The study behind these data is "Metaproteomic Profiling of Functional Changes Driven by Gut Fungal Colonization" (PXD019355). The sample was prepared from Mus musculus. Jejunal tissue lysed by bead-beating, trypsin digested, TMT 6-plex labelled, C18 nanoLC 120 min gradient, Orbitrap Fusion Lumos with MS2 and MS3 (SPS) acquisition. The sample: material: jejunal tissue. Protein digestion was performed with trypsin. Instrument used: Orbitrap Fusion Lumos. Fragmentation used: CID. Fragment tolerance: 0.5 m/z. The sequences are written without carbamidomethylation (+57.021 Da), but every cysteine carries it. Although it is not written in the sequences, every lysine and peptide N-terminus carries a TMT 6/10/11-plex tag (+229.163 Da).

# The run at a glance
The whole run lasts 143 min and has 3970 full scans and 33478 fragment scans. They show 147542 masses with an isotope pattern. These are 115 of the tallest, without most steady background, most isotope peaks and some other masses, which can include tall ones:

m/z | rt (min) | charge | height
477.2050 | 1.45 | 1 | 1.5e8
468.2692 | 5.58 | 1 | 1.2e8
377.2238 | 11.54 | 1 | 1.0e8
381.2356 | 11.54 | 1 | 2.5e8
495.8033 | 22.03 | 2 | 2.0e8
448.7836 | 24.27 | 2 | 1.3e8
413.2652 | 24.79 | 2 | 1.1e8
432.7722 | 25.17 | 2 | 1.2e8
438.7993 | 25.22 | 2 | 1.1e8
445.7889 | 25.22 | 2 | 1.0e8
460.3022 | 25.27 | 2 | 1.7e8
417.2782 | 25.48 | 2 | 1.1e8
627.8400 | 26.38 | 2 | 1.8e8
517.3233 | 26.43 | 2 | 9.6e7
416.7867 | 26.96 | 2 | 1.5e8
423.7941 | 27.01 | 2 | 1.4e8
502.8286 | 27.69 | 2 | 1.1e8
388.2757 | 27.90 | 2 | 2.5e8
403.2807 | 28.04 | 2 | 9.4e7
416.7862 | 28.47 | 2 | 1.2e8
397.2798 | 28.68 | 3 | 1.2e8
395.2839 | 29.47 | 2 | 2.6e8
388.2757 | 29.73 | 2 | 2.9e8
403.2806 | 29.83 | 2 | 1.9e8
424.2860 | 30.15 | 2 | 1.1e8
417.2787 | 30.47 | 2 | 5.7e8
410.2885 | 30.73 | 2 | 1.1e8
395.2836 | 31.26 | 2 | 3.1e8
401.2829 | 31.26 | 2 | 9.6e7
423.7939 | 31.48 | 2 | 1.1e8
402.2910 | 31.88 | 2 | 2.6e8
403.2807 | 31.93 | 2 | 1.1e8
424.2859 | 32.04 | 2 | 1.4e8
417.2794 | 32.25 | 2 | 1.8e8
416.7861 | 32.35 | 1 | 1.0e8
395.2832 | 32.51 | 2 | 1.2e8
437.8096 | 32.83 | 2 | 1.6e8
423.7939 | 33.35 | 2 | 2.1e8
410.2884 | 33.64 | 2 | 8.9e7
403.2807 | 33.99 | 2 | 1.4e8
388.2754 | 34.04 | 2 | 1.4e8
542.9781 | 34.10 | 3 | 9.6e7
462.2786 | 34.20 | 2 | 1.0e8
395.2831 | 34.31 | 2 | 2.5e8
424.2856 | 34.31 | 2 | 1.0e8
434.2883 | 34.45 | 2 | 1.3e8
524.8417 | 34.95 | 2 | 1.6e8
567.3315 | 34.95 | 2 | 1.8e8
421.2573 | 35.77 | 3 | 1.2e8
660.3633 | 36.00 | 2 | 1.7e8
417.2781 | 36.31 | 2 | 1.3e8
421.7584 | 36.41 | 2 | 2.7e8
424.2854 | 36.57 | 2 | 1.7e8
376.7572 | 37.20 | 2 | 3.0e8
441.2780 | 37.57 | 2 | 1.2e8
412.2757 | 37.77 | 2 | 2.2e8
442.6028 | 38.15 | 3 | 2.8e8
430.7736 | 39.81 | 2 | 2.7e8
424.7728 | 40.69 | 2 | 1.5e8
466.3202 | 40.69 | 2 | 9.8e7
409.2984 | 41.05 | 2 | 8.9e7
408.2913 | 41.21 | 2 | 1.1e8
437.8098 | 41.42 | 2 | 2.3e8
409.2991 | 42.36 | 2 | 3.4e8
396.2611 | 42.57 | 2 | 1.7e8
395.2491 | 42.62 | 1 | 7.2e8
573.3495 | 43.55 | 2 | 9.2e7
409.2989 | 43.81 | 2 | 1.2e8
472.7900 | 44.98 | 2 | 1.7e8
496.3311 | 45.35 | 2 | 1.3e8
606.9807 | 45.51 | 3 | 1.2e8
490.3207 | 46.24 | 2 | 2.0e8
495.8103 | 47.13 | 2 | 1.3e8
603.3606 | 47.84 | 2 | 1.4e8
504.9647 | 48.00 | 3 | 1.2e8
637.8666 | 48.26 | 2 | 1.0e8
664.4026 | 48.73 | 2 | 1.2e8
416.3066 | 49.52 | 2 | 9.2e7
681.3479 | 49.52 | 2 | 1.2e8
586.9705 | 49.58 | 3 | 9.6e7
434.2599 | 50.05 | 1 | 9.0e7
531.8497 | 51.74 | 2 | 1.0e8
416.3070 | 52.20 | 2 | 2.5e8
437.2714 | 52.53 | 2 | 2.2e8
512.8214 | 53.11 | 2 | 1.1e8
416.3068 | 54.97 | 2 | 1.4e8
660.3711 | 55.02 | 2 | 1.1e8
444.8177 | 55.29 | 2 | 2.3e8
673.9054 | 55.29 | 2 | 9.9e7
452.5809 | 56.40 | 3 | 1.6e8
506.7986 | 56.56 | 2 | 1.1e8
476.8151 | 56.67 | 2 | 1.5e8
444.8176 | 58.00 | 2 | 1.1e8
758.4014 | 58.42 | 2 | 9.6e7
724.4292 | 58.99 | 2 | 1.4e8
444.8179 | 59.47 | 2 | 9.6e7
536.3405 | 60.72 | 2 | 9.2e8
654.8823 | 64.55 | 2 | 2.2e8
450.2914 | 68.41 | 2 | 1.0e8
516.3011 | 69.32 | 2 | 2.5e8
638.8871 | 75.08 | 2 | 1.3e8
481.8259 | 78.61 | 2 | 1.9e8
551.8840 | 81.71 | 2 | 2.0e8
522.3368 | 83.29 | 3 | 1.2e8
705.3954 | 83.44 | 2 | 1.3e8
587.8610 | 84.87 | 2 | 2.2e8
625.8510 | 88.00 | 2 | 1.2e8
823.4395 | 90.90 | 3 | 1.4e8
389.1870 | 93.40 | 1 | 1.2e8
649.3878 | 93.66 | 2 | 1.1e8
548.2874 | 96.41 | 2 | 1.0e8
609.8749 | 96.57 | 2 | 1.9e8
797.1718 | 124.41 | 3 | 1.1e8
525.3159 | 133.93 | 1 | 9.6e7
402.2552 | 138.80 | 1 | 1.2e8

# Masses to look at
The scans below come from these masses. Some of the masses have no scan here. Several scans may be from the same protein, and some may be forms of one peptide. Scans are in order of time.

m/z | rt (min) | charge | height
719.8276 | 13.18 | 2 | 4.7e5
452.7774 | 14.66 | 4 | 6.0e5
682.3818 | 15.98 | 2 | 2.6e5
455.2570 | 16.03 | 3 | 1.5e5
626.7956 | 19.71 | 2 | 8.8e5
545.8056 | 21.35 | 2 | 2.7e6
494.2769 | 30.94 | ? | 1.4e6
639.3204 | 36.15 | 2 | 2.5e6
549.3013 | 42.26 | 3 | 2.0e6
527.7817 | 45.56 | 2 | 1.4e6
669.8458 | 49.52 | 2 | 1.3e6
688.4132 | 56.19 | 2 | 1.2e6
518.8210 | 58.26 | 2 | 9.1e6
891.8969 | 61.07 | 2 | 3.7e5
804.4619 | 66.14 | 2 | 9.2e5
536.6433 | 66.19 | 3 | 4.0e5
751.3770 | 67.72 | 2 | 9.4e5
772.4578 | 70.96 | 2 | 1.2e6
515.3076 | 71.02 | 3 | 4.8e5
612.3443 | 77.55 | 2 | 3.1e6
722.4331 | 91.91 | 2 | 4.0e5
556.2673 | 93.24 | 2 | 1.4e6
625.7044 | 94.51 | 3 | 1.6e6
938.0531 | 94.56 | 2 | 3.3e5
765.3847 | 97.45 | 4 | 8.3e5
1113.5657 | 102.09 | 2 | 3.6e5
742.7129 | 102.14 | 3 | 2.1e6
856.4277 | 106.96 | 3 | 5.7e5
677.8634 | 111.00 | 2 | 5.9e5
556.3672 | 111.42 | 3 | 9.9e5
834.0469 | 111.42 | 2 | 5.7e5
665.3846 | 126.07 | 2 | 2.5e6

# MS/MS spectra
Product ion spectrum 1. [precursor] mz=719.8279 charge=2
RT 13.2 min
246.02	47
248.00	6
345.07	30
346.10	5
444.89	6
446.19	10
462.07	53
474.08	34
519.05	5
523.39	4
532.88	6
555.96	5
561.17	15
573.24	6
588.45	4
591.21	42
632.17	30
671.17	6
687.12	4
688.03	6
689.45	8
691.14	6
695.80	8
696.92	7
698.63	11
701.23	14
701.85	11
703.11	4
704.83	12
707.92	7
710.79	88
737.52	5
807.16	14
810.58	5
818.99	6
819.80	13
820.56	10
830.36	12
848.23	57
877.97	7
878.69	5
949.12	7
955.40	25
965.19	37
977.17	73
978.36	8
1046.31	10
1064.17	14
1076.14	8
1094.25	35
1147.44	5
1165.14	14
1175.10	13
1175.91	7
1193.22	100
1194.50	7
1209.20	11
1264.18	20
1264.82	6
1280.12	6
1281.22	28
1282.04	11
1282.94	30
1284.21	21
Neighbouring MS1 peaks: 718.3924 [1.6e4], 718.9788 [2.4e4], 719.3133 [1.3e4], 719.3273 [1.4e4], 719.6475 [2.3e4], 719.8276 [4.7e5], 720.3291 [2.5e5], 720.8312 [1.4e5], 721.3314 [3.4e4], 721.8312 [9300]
Possible identities:
- DESASEESEAR - 99%
Source protein: Vasodilator-stimulated phosphoprotein (Vasp, P70460)
Peak identities:
  1193.22 b_9
  710.79 precursor-H2O^2+
  977.17 b_7
  848.23 b_6
  462.07 y_4
  246.02 y_2
  591.21 y_5
  965.19 y_9
  1094.25 y_10
  474.08 b_2
  632.17 b_4
  345.07 b_1
  561.17 b_3
  701.23 b_5-H2O
  1064.17 b_8
  807.16 y_7
  1046.31 b_8-H2O
  446.19 a_2
  978.36 b_7 13C
  573.24 y_5-H2O
  691.14 a_5
  703.11 y_6-NH3

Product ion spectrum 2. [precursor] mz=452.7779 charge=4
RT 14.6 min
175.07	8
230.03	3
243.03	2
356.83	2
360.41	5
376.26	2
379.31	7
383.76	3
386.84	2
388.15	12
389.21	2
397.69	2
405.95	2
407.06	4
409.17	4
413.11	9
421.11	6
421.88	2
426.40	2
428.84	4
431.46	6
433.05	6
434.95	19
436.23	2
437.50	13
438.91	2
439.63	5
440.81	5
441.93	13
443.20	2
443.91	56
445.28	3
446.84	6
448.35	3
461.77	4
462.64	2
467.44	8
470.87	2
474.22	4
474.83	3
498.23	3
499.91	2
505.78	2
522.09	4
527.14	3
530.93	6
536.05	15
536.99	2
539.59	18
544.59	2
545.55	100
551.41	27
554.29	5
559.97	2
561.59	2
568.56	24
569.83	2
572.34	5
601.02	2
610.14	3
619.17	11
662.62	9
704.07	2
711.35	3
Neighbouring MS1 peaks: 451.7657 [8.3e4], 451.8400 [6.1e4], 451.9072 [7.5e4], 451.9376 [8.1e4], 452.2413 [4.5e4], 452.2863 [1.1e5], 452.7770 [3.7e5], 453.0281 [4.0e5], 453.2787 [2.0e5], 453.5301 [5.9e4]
Possible identities: no confident match

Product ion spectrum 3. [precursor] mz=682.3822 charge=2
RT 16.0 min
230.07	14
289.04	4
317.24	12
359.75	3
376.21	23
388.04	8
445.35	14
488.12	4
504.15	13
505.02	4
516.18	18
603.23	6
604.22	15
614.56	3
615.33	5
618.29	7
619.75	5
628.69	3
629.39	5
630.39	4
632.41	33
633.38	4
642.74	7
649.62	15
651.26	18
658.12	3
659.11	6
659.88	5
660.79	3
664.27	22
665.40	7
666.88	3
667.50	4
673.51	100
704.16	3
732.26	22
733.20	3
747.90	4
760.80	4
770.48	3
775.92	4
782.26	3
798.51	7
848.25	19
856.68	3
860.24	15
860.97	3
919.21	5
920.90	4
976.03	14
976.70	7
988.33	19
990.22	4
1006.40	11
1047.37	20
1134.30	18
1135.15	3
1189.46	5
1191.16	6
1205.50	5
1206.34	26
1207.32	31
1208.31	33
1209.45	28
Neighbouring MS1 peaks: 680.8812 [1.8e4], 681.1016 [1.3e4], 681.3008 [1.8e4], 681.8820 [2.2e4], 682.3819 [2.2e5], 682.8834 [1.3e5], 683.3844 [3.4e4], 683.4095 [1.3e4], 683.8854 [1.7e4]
Possible identities:
- SAGASEQQK - 99%
Source protein: Cadherin-related family member 2 (Cdhr2, E9Q7P9)
Peak identities:
  673.51 precursor-H2O^2+
  632.41 y_3
  376.21 y_1
  732.26 b_6
  1047.37 y_8
  988.33 b_8
  848.25 y_5
  516.18 b_4
  860.24 b_7
  504.15 y_2
  317.24 b_1
  388.04 b_2
  603.23 b_5
  289.04 a_1
  505.02 y_2 13C
  633.38 y_3 13C
  488.12 a_4
  733.20 b_6 13C

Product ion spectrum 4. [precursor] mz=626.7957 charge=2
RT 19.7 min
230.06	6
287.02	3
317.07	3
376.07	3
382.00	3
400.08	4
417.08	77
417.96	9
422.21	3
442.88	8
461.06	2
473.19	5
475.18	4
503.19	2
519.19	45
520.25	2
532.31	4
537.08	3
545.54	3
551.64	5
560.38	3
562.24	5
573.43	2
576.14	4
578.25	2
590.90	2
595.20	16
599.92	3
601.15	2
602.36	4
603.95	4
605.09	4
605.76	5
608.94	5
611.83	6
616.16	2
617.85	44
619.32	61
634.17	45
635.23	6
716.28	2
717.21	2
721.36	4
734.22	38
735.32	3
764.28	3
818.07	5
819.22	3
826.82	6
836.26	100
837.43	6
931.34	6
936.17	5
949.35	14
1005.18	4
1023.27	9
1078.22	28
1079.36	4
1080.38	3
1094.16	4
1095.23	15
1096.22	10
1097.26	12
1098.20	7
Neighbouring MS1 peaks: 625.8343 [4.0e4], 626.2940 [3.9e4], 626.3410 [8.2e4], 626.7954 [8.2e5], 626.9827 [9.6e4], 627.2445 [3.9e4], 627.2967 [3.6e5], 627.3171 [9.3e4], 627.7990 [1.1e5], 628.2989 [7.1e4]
Possible identities:
- SSDDSDLER - 99%
Source protein: Vasodilator-stimulated phosphoprotein (Vasp, P70460)
Peak identities:
  836.26 b_6
  417.08 y_3
  619.32 y_5
  519.19 b_3
  634.17 b_4
  617.85 precursor-H2O^2+
  734.22 y_6
  1078.22 b_8
  949.35 b_7
  417.96 y_3 13C
  837.43 b_6 13C
  931.34 b_7-H2O
  635.23 b_4 13C
  1079.36 b_8 13C
  532.31 y_4
  721.36 b_5
  376.07 a_2
  317.07 b_1
  287.02 y_2-NH3
  735.32 y_6 13C
  520.25 b_3 13C
  616.16 b_4-H2O
  717.21 y_6-NH3
  716.28 y_6-H2O

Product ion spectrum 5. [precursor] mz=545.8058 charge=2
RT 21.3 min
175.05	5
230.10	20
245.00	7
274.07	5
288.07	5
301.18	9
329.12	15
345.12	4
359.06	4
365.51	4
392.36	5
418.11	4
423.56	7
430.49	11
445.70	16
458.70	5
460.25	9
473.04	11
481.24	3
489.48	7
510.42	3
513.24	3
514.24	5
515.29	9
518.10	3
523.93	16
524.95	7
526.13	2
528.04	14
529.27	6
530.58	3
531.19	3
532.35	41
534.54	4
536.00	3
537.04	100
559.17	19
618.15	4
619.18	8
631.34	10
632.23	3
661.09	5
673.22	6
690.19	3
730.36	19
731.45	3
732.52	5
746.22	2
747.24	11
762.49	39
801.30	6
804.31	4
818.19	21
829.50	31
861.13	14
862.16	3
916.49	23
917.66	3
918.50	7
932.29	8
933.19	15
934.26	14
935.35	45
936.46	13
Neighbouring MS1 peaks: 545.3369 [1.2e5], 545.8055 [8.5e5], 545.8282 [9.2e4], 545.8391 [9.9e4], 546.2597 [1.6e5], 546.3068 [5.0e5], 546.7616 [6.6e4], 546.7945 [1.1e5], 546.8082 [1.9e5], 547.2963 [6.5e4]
Possible identities:
- VTENGVSR - 99%
Source protein: Lactase/phlorizin hydrolase (Lct, F8VPT3)
Peak identities:
  537.04 precursor-H2O^2+
  532.35 y_5
  762.49 y_7
  829.50 b_6
  916.49 b_7
  559.17 b_3
  730.36 b_5
  329.12 b_1
  430.49 b_2
  515.29 y_5-NH3
  301.18 a_1
  514.24 y_5-H2O
  175.05 y_1
  418.11 y_4
  917.66 b_7 13C
  731.45 b_5 13C

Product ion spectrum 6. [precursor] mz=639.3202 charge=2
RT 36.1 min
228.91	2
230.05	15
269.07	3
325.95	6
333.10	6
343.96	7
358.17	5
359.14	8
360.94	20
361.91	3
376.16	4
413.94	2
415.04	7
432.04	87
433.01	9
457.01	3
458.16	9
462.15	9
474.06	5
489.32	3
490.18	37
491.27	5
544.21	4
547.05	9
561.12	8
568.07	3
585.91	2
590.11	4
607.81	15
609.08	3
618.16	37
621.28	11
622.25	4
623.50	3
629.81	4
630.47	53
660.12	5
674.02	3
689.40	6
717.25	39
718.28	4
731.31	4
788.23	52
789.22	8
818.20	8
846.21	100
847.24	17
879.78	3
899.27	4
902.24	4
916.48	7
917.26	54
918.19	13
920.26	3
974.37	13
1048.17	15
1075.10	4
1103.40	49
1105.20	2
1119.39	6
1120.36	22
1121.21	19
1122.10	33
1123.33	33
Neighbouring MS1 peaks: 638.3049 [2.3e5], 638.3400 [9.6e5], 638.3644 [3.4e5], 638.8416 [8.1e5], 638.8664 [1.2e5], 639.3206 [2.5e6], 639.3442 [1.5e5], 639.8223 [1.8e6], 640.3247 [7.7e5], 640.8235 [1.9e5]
Possible identities:
- MEGAVEAGER - 99%
Source protein: Amine oxidase [flavin-containing] A (Maoa, Q64133) (or a close relative)
Peak identities:
  846.21 b_6
  432.04 y_4
  917.26 y_9
  630.47 precursor-H2O^2+
  788.23 y_8
  1103.40 b_9
  717.25 b_5
  490.18 b_2
  618.16 b_4
  360.94 y_3 or b_1
  847.24 b_6 13C
  918.19 y_9 13C
  974.37 b_8
  462.15 a_2
  433.01 y_4 13C
  547.05 b_3
  561.12 y_5
  789.22 y_8 13C
  343.96 y_3-NH3
  415.04 y_4-NH3
  333.10 a_1
  660.12 y_6
  491.27 b_2 13C
  718.28 b_5 13C
  731.31 y_7
  590.11 a_4

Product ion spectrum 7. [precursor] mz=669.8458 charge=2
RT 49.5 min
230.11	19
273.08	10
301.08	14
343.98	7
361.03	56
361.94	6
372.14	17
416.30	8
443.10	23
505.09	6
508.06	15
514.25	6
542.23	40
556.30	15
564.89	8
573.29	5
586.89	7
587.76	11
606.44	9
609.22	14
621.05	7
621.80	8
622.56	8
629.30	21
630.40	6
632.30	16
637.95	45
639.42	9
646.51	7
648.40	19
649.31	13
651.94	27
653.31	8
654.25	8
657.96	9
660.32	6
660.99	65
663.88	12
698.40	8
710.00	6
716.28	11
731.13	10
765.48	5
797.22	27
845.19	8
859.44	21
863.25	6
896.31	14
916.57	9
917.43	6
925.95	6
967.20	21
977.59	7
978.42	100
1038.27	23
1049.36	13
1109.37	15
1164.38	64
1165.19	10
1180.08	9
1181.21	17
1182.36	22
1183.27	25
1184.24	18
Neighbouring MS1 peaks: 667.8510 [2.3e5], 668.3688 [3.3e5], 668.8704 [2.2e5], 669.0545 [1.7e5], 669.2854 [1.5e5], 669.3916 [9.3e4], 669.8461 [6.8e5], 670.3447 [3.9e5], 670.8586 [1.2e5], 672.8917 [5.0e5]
Possible identities:
- AAAVSSFDADR - 99%
Source protein: Lactase/phlorizin hydrolase (Lct, F8VPT3)
Peak identities:
  978.42 b_8
  660.99 precursor-H2O^2+
  1164.38 b_10
  361.03 y_3
  542.23 b_4
  797.22 y_7
  443.10 b_3
  1038.27 y_10
  629.30 b_5
  967.20 y_9
  372.14 b_2
  301.08 b_1
  896.31 y_8
  1049.36 b_9
  716.28 b_6
  273.08 a_1
  1165.19 b_10 13C
  343.98 y_3-NH3
  361.94 y_3 13C
  630.40 b_5 13C
  863.25 b_7
  514.25 a_4

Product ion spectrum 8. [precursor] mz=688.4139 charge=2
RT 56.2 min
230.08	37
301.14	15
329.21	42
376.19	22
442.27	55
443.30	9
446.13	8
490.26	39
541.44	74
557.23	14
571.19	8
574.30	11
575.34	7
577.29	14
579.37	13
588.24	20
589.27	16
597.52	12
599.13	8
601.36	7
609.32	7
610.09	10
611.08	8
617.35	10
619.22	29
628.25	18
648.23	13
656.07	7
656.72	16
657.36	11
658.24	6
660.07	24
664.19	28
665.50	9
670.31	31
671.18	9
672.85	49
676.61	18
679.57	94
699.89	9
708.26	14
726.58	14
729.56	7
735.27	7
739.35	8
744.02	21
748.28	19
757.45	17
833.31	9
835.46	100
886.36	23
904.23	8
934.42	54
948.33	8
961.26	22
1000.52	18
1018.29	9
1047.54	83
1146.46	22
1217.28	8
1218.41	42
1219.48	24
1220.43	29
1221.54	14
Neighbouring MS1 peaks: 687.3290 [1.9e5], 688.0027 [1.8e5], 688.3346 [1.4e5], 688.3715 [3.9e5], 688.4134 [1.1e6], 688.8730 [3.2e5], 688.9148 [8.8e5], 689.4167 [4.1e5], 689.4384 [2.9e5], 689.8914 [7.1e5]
Possible identities:
- VLDISENK - 99%
Source protein: Leucine-rich repeat and death domain-containing protein 1 (Lrrd1, Q8C0R9)
Peak identities:
  679.57 precursor-H2O^2+
  1047.54 y_7
  442.27 b_2
  934.42 y_6
  329.21 b_1
  490.26 y_2
  670.31 b_4
  619.22 y_3
  886.36 b_6
  376.19 y_1
  1000.52 b_7
  757.45 b_5
  301.14 a_1
  557.23 b_3
  671.18 b_4 13C
  443.30 b_2 13C
  739.35 b_5-H2O
  601.36 y_3-H2O

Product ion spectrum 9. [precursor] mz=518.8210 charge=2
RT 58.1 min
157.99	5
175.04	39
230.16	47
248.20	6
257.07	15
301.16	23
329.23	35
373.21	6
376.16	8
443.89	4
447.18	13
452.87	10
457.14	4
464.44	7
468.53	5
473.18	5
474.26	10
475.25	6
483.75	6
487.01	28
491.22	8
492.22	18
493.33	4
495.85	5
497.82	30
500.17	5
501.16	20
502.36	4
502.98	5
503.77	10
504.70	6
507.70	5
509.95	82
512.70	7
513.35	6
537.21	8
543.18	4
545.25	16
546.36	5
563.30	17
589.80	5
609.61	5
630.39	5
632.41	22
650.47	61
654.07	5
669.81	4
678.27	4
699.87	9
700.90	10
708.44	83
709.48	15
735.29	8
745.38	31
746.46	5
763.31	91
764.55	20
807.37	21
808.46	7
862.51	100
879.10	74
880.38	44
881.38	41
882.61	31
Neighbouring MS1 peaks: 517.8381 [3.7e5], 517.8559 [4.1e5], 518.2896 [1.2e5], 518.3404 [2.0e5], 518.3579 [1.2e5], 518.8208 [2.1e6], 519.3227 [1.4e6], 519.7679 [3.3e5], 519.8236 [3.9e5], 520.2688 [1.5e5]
Possible identities:
- VYASIVR - 99%
Source protein: Lactase/phlorizin hydrolase (Lct, F8VPT3)
Peak identities:
  862.51 b_6
  763.31 b_5
  708.44 y_6
  509.95 precursor-H2O^2+
  650.47 b_4
  175.04 y_1
  329.23 b_1
  745.38 b_5-H2O
  301.16 a_1
  632.41 b_4-H2O
  492.22 b_2
  563.30 b_3
  545.25 b_3-H2O or y_5
  257.07 y_2-NH3
  709.48 y_6 13C
  474.26 y_4 or b_2-H2O
  746.46 b_5-H2O 13C
  157.99 y_1-NH3
  493.33 b_2 13C

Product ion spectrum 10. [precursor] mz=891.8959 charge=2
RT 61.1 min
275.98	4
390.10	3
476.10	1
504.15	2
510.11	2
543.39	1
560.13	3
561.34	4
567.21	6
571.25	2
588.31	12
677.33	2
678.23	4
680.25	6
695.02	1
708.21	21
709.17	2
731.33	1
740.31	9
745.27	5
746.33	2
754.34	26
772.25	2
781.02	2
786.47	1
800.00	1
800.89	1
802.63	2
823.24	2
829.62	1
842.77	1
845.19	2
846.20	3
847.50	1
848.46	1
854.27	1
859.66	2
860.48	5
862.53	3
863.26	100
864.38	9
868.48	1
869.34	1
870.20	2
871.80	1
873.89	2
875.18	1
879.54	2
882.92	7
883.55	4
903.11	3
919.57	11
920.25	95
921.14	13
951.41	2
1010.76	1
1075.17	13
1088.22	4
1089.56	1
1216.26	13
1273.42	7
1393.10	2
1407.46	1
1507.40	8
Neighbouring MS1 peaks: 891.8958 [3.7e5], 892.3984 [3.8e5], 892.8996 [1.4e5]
Possible identities:
- CNGFPDPAQGPHPC - 99%
Source protein: Lactase/phlorizin hydrolase (Lct, F8VPT3)
Peak identities:
  863.26 y_8
  920.25 b_6
  754.34 b_12^2+
  708.21 b_4
  921.14 b_6 13C
  1075.17 y_10
  1216.26 b_9
  864.38 y_8 13C
  1507.40 b_12
  882.92 precursor-H2O^2+
  1273.42 b_10
  567.21 y_5
  680.25 a_4
  275.98 y_2
  561.34 b_3
  1088.22 b_8
  678.23 y_6-NH3
  846.20 y_8-NH3
  903.11 b_6-NH3
  390.10 b_1
  845.19 y_8-H2O
  709.17 b_4 13C

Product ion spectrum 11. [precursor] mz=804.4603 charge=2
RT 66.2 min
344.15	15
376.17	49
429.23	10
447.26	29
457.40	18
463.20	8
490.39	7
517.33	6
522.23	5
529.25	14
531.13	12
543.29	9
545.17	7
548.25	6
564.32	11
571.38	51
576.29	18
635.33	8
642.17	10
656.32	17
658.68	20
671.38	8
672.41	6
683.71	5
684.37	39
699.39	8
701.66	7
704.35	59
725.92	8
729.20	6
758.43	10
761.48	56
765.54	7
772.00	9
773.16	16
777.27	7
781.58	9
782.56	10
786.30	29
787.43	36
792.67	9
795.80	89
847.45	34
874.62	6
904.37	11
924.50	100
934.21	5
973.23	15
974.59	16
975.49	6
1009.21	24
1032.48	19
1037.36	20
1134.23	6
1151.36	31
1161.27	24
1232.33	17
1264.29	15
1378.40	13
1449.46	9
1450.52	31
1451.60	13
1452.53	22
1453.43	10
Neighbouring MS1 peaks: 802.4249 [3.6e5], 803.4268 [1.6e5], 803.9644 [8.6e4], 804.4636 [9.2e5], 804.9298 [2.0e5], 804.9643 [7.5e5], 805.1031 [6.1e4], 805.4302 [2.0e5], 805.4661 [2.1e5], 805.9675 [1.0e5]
Possible identities:
- NLNIYGQEAK - 99%
Source protein: Cadherin-related family member 2 (Cdhr2, E9Q7P9)
Peak identities:
  924.50 y_6
  795.80 precursor-H2O^2+
  704.35 y_4
  761.48 y_5
  571.38 b_3
  376.17 y_1
  684.37 b_4
  847.45 b_5
  1151.36 y_8
  447.26 y_2
  1037.36 y_7
  1032.48 b_7
  576.29 y_3
  457.40 b_2
  656.32 a_4
  344.15 b_1
  904.37 b_6
  429.23 a_2 or y_2-H2O
  543.29 a_3

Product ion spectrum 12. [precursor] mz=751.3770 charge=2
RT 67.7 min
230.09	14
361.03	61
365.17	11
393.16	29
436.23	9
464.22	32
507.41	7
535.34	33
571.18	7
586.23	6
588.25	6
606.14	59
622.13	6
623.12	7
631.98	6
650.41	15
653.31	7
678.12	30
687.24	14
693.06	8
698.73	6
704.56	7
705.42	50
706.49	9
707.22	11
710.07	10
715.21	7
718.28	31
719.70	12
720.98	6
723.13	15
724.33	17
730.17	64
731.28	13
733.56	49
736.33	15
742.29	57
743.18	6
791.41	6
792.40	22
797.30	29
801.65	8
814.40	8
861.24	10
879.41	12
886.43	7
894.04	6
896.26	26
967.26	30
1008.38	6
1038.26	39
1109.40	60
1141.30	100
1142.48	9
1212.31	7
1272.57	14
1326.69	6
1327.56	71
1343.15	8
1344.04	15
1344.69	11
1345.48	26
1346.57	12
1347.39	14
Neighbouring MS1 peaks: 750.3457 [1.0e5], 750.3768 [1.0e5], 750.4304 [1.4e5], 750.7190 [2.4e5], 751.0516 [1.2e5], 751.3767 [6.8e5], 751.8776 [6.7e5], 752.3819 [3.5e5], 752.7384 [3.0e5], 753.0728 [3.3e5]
Against scan 7, the neutral mass is about 163.06 Da heavier. Recurring here: that scan's y_3, y_7, y_8, y_9 and y_10. Shifted by that mass: that scan's b_1 to 464.22 (b_2 here), b_2 to 535.34 (b_3 here), b_3 to 606.14 (b_4 here), b_4 to 705.42 (b_5 here), b_5 to 792.40 (b_6 here).
Possible identities:
- YAAAVSSFDADR - 99%
Source protein: Lactase/phlorizin hydrolase (Lct, F8VPT3)
Peak identities:
  1141.30 b_9
  1327.56 b_11
  361.03 y_3
  1109.40 y_11
  606.14 b_4
  742.29 precursor-H2O^2+
  705.42 b_5
  1038.26 y_10
  535.34 b_3
  464.22 b_2
  967.26 y_9
  393.16 b_1
  797.30 y_7
  896.26 y_8
  792.40 b_6
  687.24 b_5-H2O
  879.41 b_7
  365.17 a_1
  861.24 b_7-H2O
  710.07 y_6
  436.23 a_2
  1142.48 b_9 13C
  706.49 b_5 13C
  693.06 y_6-NH3
  623.12 y_5
  507.41 a_3
  1212.31 b_10
  1008.38 b_8-H2O
  588.25 b_4-H2O

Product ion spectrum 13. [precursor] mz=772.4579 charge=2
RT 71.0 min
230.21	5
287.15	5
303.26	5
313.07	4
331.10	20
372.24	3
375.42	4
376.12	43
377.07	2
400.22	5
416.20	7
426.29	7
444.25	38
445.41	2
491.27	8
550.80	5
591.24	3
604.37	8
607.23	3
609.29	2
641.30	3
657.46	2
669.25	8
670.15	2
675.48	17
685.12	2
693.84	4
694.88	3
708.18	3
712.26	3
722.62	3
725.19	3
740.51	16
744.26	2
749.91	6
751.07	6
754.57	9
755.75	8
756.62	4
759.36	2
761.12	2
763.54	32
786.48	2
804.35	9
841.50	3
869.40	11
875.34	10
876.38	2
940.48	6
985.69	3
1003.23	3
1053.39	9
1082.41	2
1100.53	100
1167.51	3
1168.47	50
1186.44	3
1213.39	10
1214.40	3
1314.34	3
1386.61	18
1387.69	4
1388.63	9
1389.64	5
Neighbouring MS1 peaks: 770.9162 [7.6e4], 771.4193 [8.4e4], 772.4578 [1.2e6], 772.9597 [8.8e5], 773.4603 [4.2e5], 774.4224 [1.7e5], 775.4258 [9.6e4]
Possible identities:
- TLPQAEALDK - 99%
Source protein: GTP:AMP phosphotransferase AK3, mitochondrial (Ak3, Q9WTP7)
Peak identities:
  1100.53 y_8
  1168.47 b_9
  376.12 y_1
  444.25 b_2
  763.54 precursor-H2O^2+
  331.10 b_1
  675.48 y_4
  740.51 b_5
  869.40 b_6
  875.34 y_6
  1213.39 y_9
  804.35 y_5
  1053.39 b_8
  604.37 y_3
  491.27 y_2
  669.25 b_4
  416.20 a_2
  426.29 b_2-H2O
  940.48 b_7
  550.80 y_8^2+
  303.26 a_1
  841.50 a_6
  607.23 y_9^2+
  641.30 a_4
  712.26 a_5
  1214.40 y_9 13C
  657.46 y_4-H2O
  786.48 y_5-H2O
  1082.41 y_8-H2O
  670.15 b_4 13C
  445.41 b_2 13C
  377.07 y_1 13C
  876.38 y_6 13C

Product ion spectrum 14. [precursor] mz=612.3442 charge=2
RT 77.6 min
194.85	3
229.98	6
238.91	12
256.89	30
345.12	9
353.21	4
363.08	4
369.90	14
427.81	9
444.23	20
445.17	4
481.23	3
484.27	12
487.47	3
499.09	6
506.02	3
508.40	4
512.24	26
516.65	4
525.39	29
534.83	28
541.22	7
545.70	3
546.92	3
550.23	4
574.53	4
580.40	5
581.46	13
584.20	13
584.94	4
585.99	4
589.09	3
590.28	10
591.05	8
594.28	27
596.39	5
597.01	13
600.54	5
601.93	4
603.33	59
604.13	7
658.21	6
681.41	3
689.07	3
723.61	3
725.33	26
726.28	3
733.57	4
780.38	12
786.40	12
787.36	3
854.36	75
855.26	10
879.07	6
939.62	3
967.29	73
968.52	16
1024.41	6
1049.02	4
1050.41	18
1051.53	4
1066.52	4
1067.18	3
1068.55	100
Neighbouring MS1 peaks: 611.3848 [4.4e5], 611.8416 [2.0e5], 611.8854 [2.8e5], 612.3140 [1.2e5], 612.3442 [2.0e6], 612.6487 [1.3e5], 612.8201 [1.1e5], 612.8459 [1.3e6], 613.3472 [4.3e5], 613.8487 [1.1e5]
Possible identities:
- DVPALEITH - 99%
Source protein: Amine oxidase [flavin-containing] A (Maoa, Q64133)
Peak identities:
  1068.55 b_8
  854.36 b_6
  967.29 b_7
  603.33 precursor-H2O^2+
  256.89 y_2
  594.28 b_4-H2O or y_5-H2O
  725.33 b_5
  444.23 b_2
  1050.41 b_8-H2O
  369.90 y_3
  584.20 a_4
  238.91 y_2-H2O
  780.38 y_7
  855.26 b_6 13C
  345.12 b_1
  541.22 b_3
  499.09 y_4
  445.17 b_2 13C
  1051.53 b_8-H2O 13C
  481.23 y_4-H2O
  726.28 b_5 13C

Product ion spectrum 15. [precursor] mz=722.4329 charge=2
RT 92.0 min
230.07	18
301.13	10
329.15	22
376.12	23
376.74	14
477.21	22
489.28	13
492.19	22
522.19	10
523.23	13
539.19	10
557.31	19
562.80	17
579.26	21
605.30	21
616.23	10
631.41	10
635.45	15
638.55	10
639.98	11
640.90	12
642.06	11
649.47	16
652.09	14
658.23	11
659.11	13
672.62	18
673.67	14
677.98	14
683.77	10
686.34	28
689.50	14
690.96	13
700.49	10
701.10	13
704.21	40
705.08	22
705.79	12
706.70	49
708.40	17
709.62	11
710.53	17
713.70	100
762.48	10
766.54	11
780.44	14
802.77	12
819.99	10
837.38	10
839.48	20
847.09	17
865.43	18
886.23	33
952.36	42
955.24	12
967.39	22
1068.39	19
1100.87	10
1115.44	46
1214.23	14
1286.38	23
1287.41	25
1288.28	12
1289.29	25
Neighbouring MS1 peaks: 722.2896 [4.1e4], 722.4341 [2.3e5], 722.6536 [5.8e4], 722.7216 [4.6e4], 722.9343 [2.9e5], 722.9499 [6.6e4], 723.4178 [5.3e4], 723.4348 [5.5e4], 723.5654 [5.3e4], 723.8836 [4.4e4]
Possible identities:
- VYSFLQTK - 98%
Source protein: GTP:AMP phosphotransferase AK3, mitochondrial (Ak3, Q9WTP7)
Peak identities:
  713.70 precursor-H2O^2+
  1115.44 y_7
  952.36 y_6
  376.12 y_1
  477.21 y_2
  329.15 b_1
  967.39 b_6
  492.19 b_2
  605.30 y_3
  579.26 b_3
  839.48 b_5
  1068.39 b_7
  865.43 y_5
  301.13 a_1

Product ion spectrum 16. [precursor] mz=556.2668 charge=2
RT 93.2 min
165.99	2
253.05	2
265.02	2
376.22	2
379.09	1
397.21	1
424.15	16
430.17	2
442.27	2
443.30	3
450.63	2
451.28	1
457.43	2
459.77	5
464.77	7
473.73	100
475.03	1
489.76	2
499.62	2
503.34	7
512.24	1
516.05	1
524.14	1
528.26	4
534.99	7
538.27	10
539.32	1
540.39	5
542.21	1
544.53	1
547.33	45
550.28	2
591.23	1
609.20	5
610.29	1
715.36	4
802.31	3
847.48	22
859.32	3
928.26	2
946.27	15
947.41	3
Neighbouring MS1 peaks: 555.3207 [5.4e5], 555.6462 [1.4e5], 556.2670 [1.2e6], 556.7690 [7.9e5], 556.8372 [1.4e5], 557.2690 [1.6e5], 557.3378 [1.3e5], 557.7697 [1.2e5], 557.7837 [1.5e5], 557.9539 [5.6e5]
Possible identities:
- SWPDSGSF - 99%
Source protein: Lactase/phlorizin hydrolase (Lct, F8VPT3)
Peak identities:
  547.33 precursor-H2O^2+
  946.27 b_7
  503.34 b_2
  609.20 y_6
  715.36 b_4
  859.32 b_6
  802.31 b_5
  947.41 b_7 13C
  165.99 y_1
  253.05 y_2
  610.29 y_6 13C

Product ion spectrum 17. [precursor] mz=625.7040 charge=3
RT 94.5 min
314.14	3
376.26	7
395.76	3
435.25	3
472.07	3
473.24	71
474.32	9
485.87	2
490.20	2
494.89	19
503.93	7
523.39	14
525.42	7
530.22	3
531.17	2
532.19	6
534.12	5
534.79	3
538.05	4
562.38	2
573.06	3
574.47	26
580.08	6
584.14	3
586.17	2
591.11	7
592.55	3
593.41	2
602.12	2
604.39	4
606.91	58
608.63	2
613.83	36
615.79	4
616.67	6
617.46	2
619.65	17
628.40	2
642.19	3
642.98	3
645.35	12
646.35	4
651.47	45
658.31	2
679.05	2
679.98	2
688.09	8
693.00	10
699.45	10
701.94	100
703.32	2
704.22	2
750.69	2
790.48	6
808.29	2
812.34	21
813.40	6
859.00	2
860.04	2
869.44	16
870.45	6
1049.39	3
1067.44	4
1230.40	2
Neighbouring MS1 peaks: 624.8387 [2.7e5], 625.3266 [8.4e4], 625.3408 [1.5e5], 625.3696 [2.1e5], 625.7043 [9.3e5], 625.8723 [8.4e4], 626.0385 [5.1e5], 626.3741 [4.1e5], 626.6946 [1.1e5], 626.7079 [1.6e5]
Possible identities:
- DQLLLGPTYATPK - 99%
Source protein: Trifunctional enzyme subunit beta, mitochondrial (Hadhb, Q99JY0)
Peak identities:
  701.94 y_11^2+ or b_11^2+
  473.24 y_2 or b_2
  606.91 b_9-H2O^2+
  651.47 b_10^2+
  574.47 y_3
  812.34 b_5
  494.89 y_7-H2O^2+
  619.65 precursor-H2O^3+
  869.44 b_6
  523.39 y_8-H2O^2+
  645.35 y_4 or y_10^2+
  699.45 b_4
  693.00 b_11-H2O^2+ or y_11-H2O^2+
  376.26 y_1
  503.93 y_7^2+
  813.40 b_5 13C
  532.19 y_8^2+
  870.45 b_6 13C
  790.48 y_5-H2O
  615.79 b_9^2+
  435.25 b_6^2+
  586.17 b_3

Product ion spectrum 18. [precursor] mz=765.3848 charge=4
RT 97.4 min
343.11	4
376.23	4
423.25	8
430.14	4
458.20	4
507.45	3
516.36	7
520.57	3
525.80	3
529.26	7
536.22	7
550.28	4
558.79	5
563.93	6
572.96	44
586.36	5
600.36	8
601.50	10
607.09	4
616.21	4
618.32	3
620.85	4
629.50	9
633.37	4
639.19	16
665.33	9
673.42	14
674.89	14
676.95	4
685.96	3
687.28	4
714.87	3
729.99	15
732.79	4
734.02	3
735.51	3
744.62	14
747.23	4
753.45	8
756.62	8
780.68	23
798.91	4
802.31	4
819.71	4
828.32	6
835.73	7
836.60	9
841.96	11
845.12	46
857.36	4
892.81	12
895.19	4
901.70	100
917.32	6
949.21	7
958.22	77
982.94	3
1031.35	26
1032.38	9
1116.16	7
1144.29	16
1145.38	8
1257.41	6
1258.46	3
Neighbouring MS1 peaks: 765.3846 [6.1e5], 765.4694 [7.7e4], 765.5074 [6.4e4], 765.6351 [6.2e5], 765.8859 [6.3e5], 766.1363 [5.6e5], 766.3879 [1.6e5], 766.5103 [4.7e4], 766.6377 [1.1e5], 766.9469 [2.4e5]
Possible identities:
- IDQTDDNIIIETLNHEHYECK - 99%
Source protein: Amine oxidase [flavin-containing] A (Maoa, Q64133)
Peak identities:
  901.70 y_12^2+
  958.22 y_13^2+
  845.12 y_11^2+
  572.96 b_8^2+
  1031.35 b_7
  780.68 y_10^2+
  1144.29 b_8
  639.19 y_13^3+
  729.99 y_9^2+
  744.62 b_17^3+
  673.42 y_8^2+
  892.81 y_12-NH3^2+ or y_12-H2O^2+
  841.96 b_19^3+
  601.50 y_12^3+
  1032.38 b_7 13C
  665.33 y_3
  629.50 b_9^2+
  1145.38 b_8 13C
  1116.16 b_17^2+
  536.22 y_2
  1257.41 b_9
  828.32 y_4
  917.32 b_6
  586.36 b_3
  802.31 b_5
  687.28 b_4
  458.20 b_2
  376.23 y_1
  430.14 a_2
  857.36 b_13^2+
  343.11 b_1
  685.96 b_10^2+
  1258.46 b_9 13C
  982.94 b_15^2+

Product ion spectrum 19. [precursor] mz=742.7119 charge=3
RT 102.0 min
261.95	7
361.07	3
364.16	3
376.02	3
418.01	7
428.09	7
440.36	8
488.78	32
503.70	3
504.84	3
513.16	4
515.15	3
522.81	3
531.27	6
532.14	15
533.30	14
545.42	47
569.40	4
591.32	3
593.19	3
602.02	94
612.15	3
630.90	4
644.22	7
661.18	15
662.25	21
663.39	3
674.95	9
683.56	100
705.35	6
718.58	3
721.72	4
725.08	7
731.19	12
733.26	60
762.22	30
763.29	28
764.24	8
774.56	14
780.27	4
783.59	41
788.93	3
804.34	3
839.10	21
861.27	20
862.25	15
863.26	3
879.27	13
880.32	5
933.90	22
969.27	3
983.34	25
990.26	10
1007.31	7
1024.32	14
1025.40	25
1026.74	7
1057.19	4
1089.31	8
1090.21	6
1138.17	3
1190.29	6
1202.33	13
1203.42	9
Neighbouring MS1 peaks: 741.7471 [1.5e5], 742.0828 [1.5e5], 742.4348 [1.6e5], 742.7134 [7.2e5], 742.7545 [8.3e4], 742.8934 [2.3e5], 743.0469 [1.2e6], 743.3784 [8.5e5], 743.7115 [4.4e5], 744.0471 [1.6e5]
Compared with scan 5, this peptide measures about 1135.52 Da heavier. The peaks in common include scan 5's y_4, y_5 and y_7.
Possible identities:
- EEYNNPLIYVTENGVSR - 99%
Source protein: Lactase/phlorizin hydrolase (Lct, F8VPT3)
Peak identities:
  683.56 b_9^2+
  602.02 b_8^2+
  733.26 b_10^2+
  545.42 b_7^2+
  783.59 b_11^2+
  488.78 b_6^2+
  762.22 y_7
  983.34 b_15^2+
  933.90 b_14^2+
  861.27 y_8 or b_5-H2O
  532.14 y_5
  661.18 y_6
  774.56 b_11-H2O^2+
  1024.32 y_9
  879.27 b_5
  731.19 y_13^2+
  1089.31 b_7
  418.01 y_4
  1007.31 y_9-NH3
  644.22 y_6-NH3
  261.95 y_2
  1090.21 b_7 13C
  880.32 b_5 13C
  569.40 y_10^2+
  361.07 y_3
  515.15 y_5-NH3

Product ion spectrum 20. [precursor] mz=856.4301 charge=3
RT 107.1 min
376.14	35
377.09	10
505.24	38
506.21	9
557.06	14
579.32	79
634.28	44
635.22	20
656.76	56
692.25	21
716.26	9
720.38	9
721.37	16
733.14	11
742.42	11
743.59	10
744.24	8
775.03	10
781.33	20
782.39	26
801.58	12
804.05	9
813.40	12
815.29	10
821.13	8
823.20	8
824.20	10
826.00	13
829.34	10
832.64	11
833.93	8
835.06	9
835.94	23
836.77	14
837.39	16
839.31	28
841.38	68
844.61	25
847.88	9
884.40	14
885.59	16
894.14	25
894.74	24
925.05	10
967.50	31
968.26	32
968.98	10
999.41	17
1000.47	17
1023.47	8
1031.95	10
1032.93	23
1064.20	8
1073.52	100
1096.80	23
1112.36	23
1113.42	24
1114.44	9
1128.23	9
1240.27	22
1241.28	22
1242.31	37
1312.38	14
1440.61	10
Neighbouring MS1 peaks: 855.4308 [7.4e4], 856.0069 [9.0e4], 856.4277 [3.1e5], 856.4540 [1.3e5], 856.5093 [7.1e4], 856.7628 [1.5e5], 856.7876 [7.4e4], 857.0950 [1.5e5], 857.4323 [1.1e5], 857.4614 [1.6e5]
Possible identities:
- ILDGNAADLQAECDAFEEK - 99%
Source protein: Glucosamine-6-phosphate deaminase 1 (Gnpda1, O88958) (or a close relative)
Peak identities:
  656.76 b_11^2+
  634.28 y_3
  505.24 y_2
  376.14 y_1
  967.50 b_16^2+ or y_6
  894.14 b_15^2+
  1113.42 y_18^2+
  781.33 y_4
  635.22 y_3 13C
  999.41 b_8
  557.06 b_9^2+
  884.40 b_7
  813.40 b_6
  742.42 b_5
  377.09 y_1 13C
  1440.61 b_12
  1031.95 b_17^2+
  506.21 y_2 13C

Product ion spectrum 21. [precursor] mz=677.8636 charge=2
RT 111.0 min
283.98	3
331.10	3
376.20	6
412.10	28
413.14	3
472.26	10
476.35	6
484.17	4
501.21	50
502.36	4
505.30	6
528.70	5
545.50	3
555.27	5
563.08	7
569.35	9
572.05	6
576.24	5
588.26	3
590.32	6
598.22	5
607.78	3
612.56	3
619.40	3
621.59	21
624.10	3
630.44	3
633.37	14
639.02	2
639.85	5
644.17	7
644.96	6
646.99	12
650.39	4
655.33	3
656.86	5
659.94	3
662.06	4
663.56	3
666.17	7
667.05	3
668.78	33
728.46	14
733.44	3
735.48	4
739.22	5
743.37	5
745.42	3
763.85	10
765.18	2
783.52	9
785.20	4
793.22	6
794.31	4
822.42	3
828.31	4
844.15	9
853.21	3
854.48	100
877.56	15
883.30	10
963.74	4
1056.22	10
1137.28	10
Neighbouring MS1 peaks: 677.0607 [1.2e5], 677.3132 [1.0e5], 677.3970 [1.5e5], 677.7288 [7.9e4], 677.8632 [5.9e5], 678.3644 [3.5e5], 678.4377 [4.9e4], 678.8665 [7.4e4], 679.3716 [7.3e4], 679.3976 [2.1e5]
Possible identities:
- EIPVDAPWQA - 99%
Source protein: Amine oxidase [flavin-containing] A (Maoa, Q64133)
Peak identities:
  854.48 b_6
  501.21 y_4
  668.78 precursor-H2O^2+
  883.30 y_8
  472.26 b_2
  783.52 b_5
  569.35 b_3
  555.27 y_5-NH3
  484.17 y_4-NH3
  502.36 y_4 13C
  650.39 b_4-H2O
  331.10 a_1

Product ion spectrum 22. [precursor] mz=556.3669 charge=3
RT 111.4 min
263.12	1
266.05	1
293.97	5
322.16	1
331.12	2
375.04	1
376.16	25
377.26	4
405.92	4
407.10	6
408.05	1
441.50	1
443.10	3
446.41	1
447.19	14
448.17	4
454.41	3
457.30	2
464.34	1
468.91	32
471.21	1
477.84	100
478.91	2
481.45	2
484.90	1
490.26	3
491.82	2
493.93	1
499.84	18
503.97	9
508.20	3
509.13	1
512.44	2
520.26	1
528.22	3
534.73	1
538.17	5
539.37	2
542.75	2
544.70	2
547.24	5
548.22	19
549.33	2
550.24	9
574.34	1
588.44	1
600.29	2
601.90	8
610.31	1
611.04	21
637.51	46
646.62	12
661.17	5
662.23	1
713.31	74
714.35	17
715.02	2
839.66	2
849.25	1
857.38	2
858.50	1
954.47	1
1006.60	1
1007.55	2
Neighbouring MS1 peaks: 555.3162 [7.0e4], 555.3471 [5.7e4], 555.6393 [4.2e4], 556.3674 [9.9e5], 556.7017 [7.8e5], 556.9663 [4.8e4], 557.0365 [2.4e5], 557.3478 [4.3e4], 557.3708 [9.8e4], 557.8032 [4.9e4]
Possible identities:
- VISAIPPVLTAK - 99%
Source protein: Amine oxidase [flavin-containing] A (Maoa, Q64133)
Peak identities:
  477.84 y_7^2+
  713.31 b_5
  637.51 b_11-H2O^2+
  468.91 y_7-H2O^2+
  376.16 y_1
  611.04 b_10^2+
  548.22 y_3
  714.35 b_5 13C
  447.19 y_2
  646.62 b_11^2+
  503.97 b_8^2+
  550.24 precursor-H2O^3+
  601.90 b_10-H2O^2+
  448.17 y_2 13C
  377.26 y_1 13C
  454.41 b_7^2+
  331.12 y_4^2+
  549.33 y_3 13C
  857.38 y_6
  858.50 y_6 13C

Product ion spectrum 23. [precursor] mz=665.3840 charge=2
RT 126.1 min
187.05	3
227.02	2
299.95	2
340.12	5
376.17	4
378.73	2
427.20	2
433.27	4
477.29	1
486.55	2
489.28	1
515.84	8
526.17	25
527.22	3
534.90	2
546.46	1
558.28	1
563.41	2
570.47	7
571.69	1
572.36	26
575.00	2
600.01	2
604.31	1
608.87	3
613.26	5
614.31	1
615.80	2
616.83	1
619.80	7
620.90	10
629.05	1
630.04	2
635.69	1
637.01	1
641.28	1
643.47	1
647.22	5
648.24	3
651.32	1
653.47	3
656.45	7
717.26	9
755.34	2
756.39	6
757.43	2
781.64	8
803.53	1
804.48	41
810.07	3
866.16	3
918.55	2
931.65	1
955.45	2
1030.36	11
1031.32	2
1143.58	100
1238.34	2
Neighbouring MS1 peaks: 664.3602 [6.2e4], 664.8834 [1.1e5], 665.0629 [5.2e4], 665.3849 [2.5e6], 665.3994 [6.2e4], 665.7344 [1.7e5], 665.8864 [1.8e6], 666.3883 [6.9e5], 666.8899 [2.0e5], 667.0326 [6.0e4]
Possible identities:
- LNFLSPELPA - 99%
Source protein: Trifunctional enzyme subunit beta, mitochondrial (Hadhb, Q99JY0)
Peak identities:
  1143.58 b_8
  804.48 b_5
  526.17 y_5
  1030.36 b_7
  717.26 b_4
  656.45 precursor-H2O^2+
  613.26 y_6
  527.22 y_5 13C
  187.05 y_2
  1031.32 b_7 13C
  614.31 y_6 13C

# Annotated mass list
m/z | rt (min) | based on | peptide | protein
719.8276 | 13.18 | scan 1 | DESASEESEAR | Vasp
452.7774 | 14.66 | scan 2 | not assigned | -
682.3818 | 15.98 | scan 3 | SAGASEQQK | Cdhr2
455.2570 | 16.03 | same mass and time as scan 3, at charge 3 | SAGASEQQK | Cdhr2
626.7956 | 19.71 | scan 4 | SSDDSDLER | Vasp
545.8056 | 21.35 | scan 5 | VTENGVSR | Lct
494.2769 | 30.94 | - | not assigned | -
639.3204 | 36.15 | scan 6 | MEGAVEAGER | Maoa (or a close relative)
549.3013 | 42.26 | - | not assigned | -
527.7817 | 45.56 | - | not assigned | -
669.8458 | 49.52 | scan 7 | AAAVSSFDADR | Lct
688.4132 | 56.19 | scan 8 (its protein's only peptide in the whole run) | VLDISENK | Lrrd1 (rests on one peptide)
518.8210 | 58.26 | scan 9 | VYASIVR | Lct
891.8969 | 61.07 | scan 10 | CNGFPDPAQGPHPC | Lct
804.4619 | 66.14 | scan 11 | NLNIYGQEAK | Cdhr2
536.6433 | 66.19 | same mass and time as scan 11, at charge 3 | NLNIYGQEAK | Cdhr2
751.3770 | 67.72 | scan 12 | YAAAVSSFDADR | Lct
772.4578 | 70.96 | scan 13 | TLPQAEALDK | Ak3
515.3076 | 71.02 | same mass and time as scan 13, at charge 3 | TLPQAEALDK | Ak3
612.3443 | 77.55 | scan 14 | DVPALEITH | Maoa
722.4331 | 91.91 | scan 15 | VYSFLQTK | Ak3
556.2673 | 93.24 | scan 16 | SWPDSGSF | Lct
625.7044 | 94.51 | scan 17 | DQLLLGPTYATPK | Hadhb
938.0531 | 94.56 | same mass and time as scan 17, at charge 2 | DQLLLGPTYATPK | Hadhb
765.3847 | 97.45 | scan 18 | IDQTDDNIIIETLNHEHYECK | Maoa
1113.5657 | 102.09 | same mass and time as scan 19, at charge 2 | EEYNNPLIYVTENGVSR | Lct
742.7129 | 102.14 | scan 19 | EEYNNPLIYVTENGVSR | Lct
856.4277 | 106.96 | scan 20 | ILDGNAADLQAECDAFEEK | Gnpda1 (or a close relative)
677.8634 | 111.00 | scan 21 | EIPVDAPWQA | Maoa
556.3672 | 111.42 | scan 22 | VISAIPPVLTAK | Maoa
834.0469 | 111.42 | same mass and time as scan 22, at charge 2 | VISAIPPVLTAK | Maoa
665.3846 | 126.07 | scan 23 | LNFLSPELPA | Hadhb

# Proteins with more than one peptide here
- Scans 1 and 4: 2 peptides of Vasodilator-stimulated phosphoprotein (Vasp, P70460). These scans cover residues 283-293 and 333-341 of its 375 residues.
- Scans 3 and 11: 2 peptides of Cadherin-related family member 2 (Cdhr2, E9Q7P9). These scans cover residues 325-334 and 1285-1293 of its 1308 residues.
- Scans 5, 7, 9, 10, 12, 16 and 19: 7 peptides of Lactase/phlorizin hydrolase (Lct, F8VPT3). These scans cover residues 1697-1708, 1717-1724, 1742-1758 and 1834-1854 of its 1931 residues.
- Scans 6, 14, 18, 21 and 22: 5 peptides of Amine oxidase [flavin-containing] A (Maoa, Q64133). These scans cover residues 137-146, 247-267, 269-280, 445-454 and 480-488 of its 526 residues. 1 of the peptides could also come from a close relative.
- Scans 13 and 15: 2 peptides of GTP:AMP phosphotransferase AK3, mitochondrial (Ak3, Q9WTP7). These scans cover residues 95-104 and 208-215 of its 227 residues.
- Scans 17 and 23: 2 peptides of Trifunctional enzyme subunit beta, mitochondrial (Hadhb, Q99JY0). These scans cover residues 205-214 and 350-362 of its 475 residues.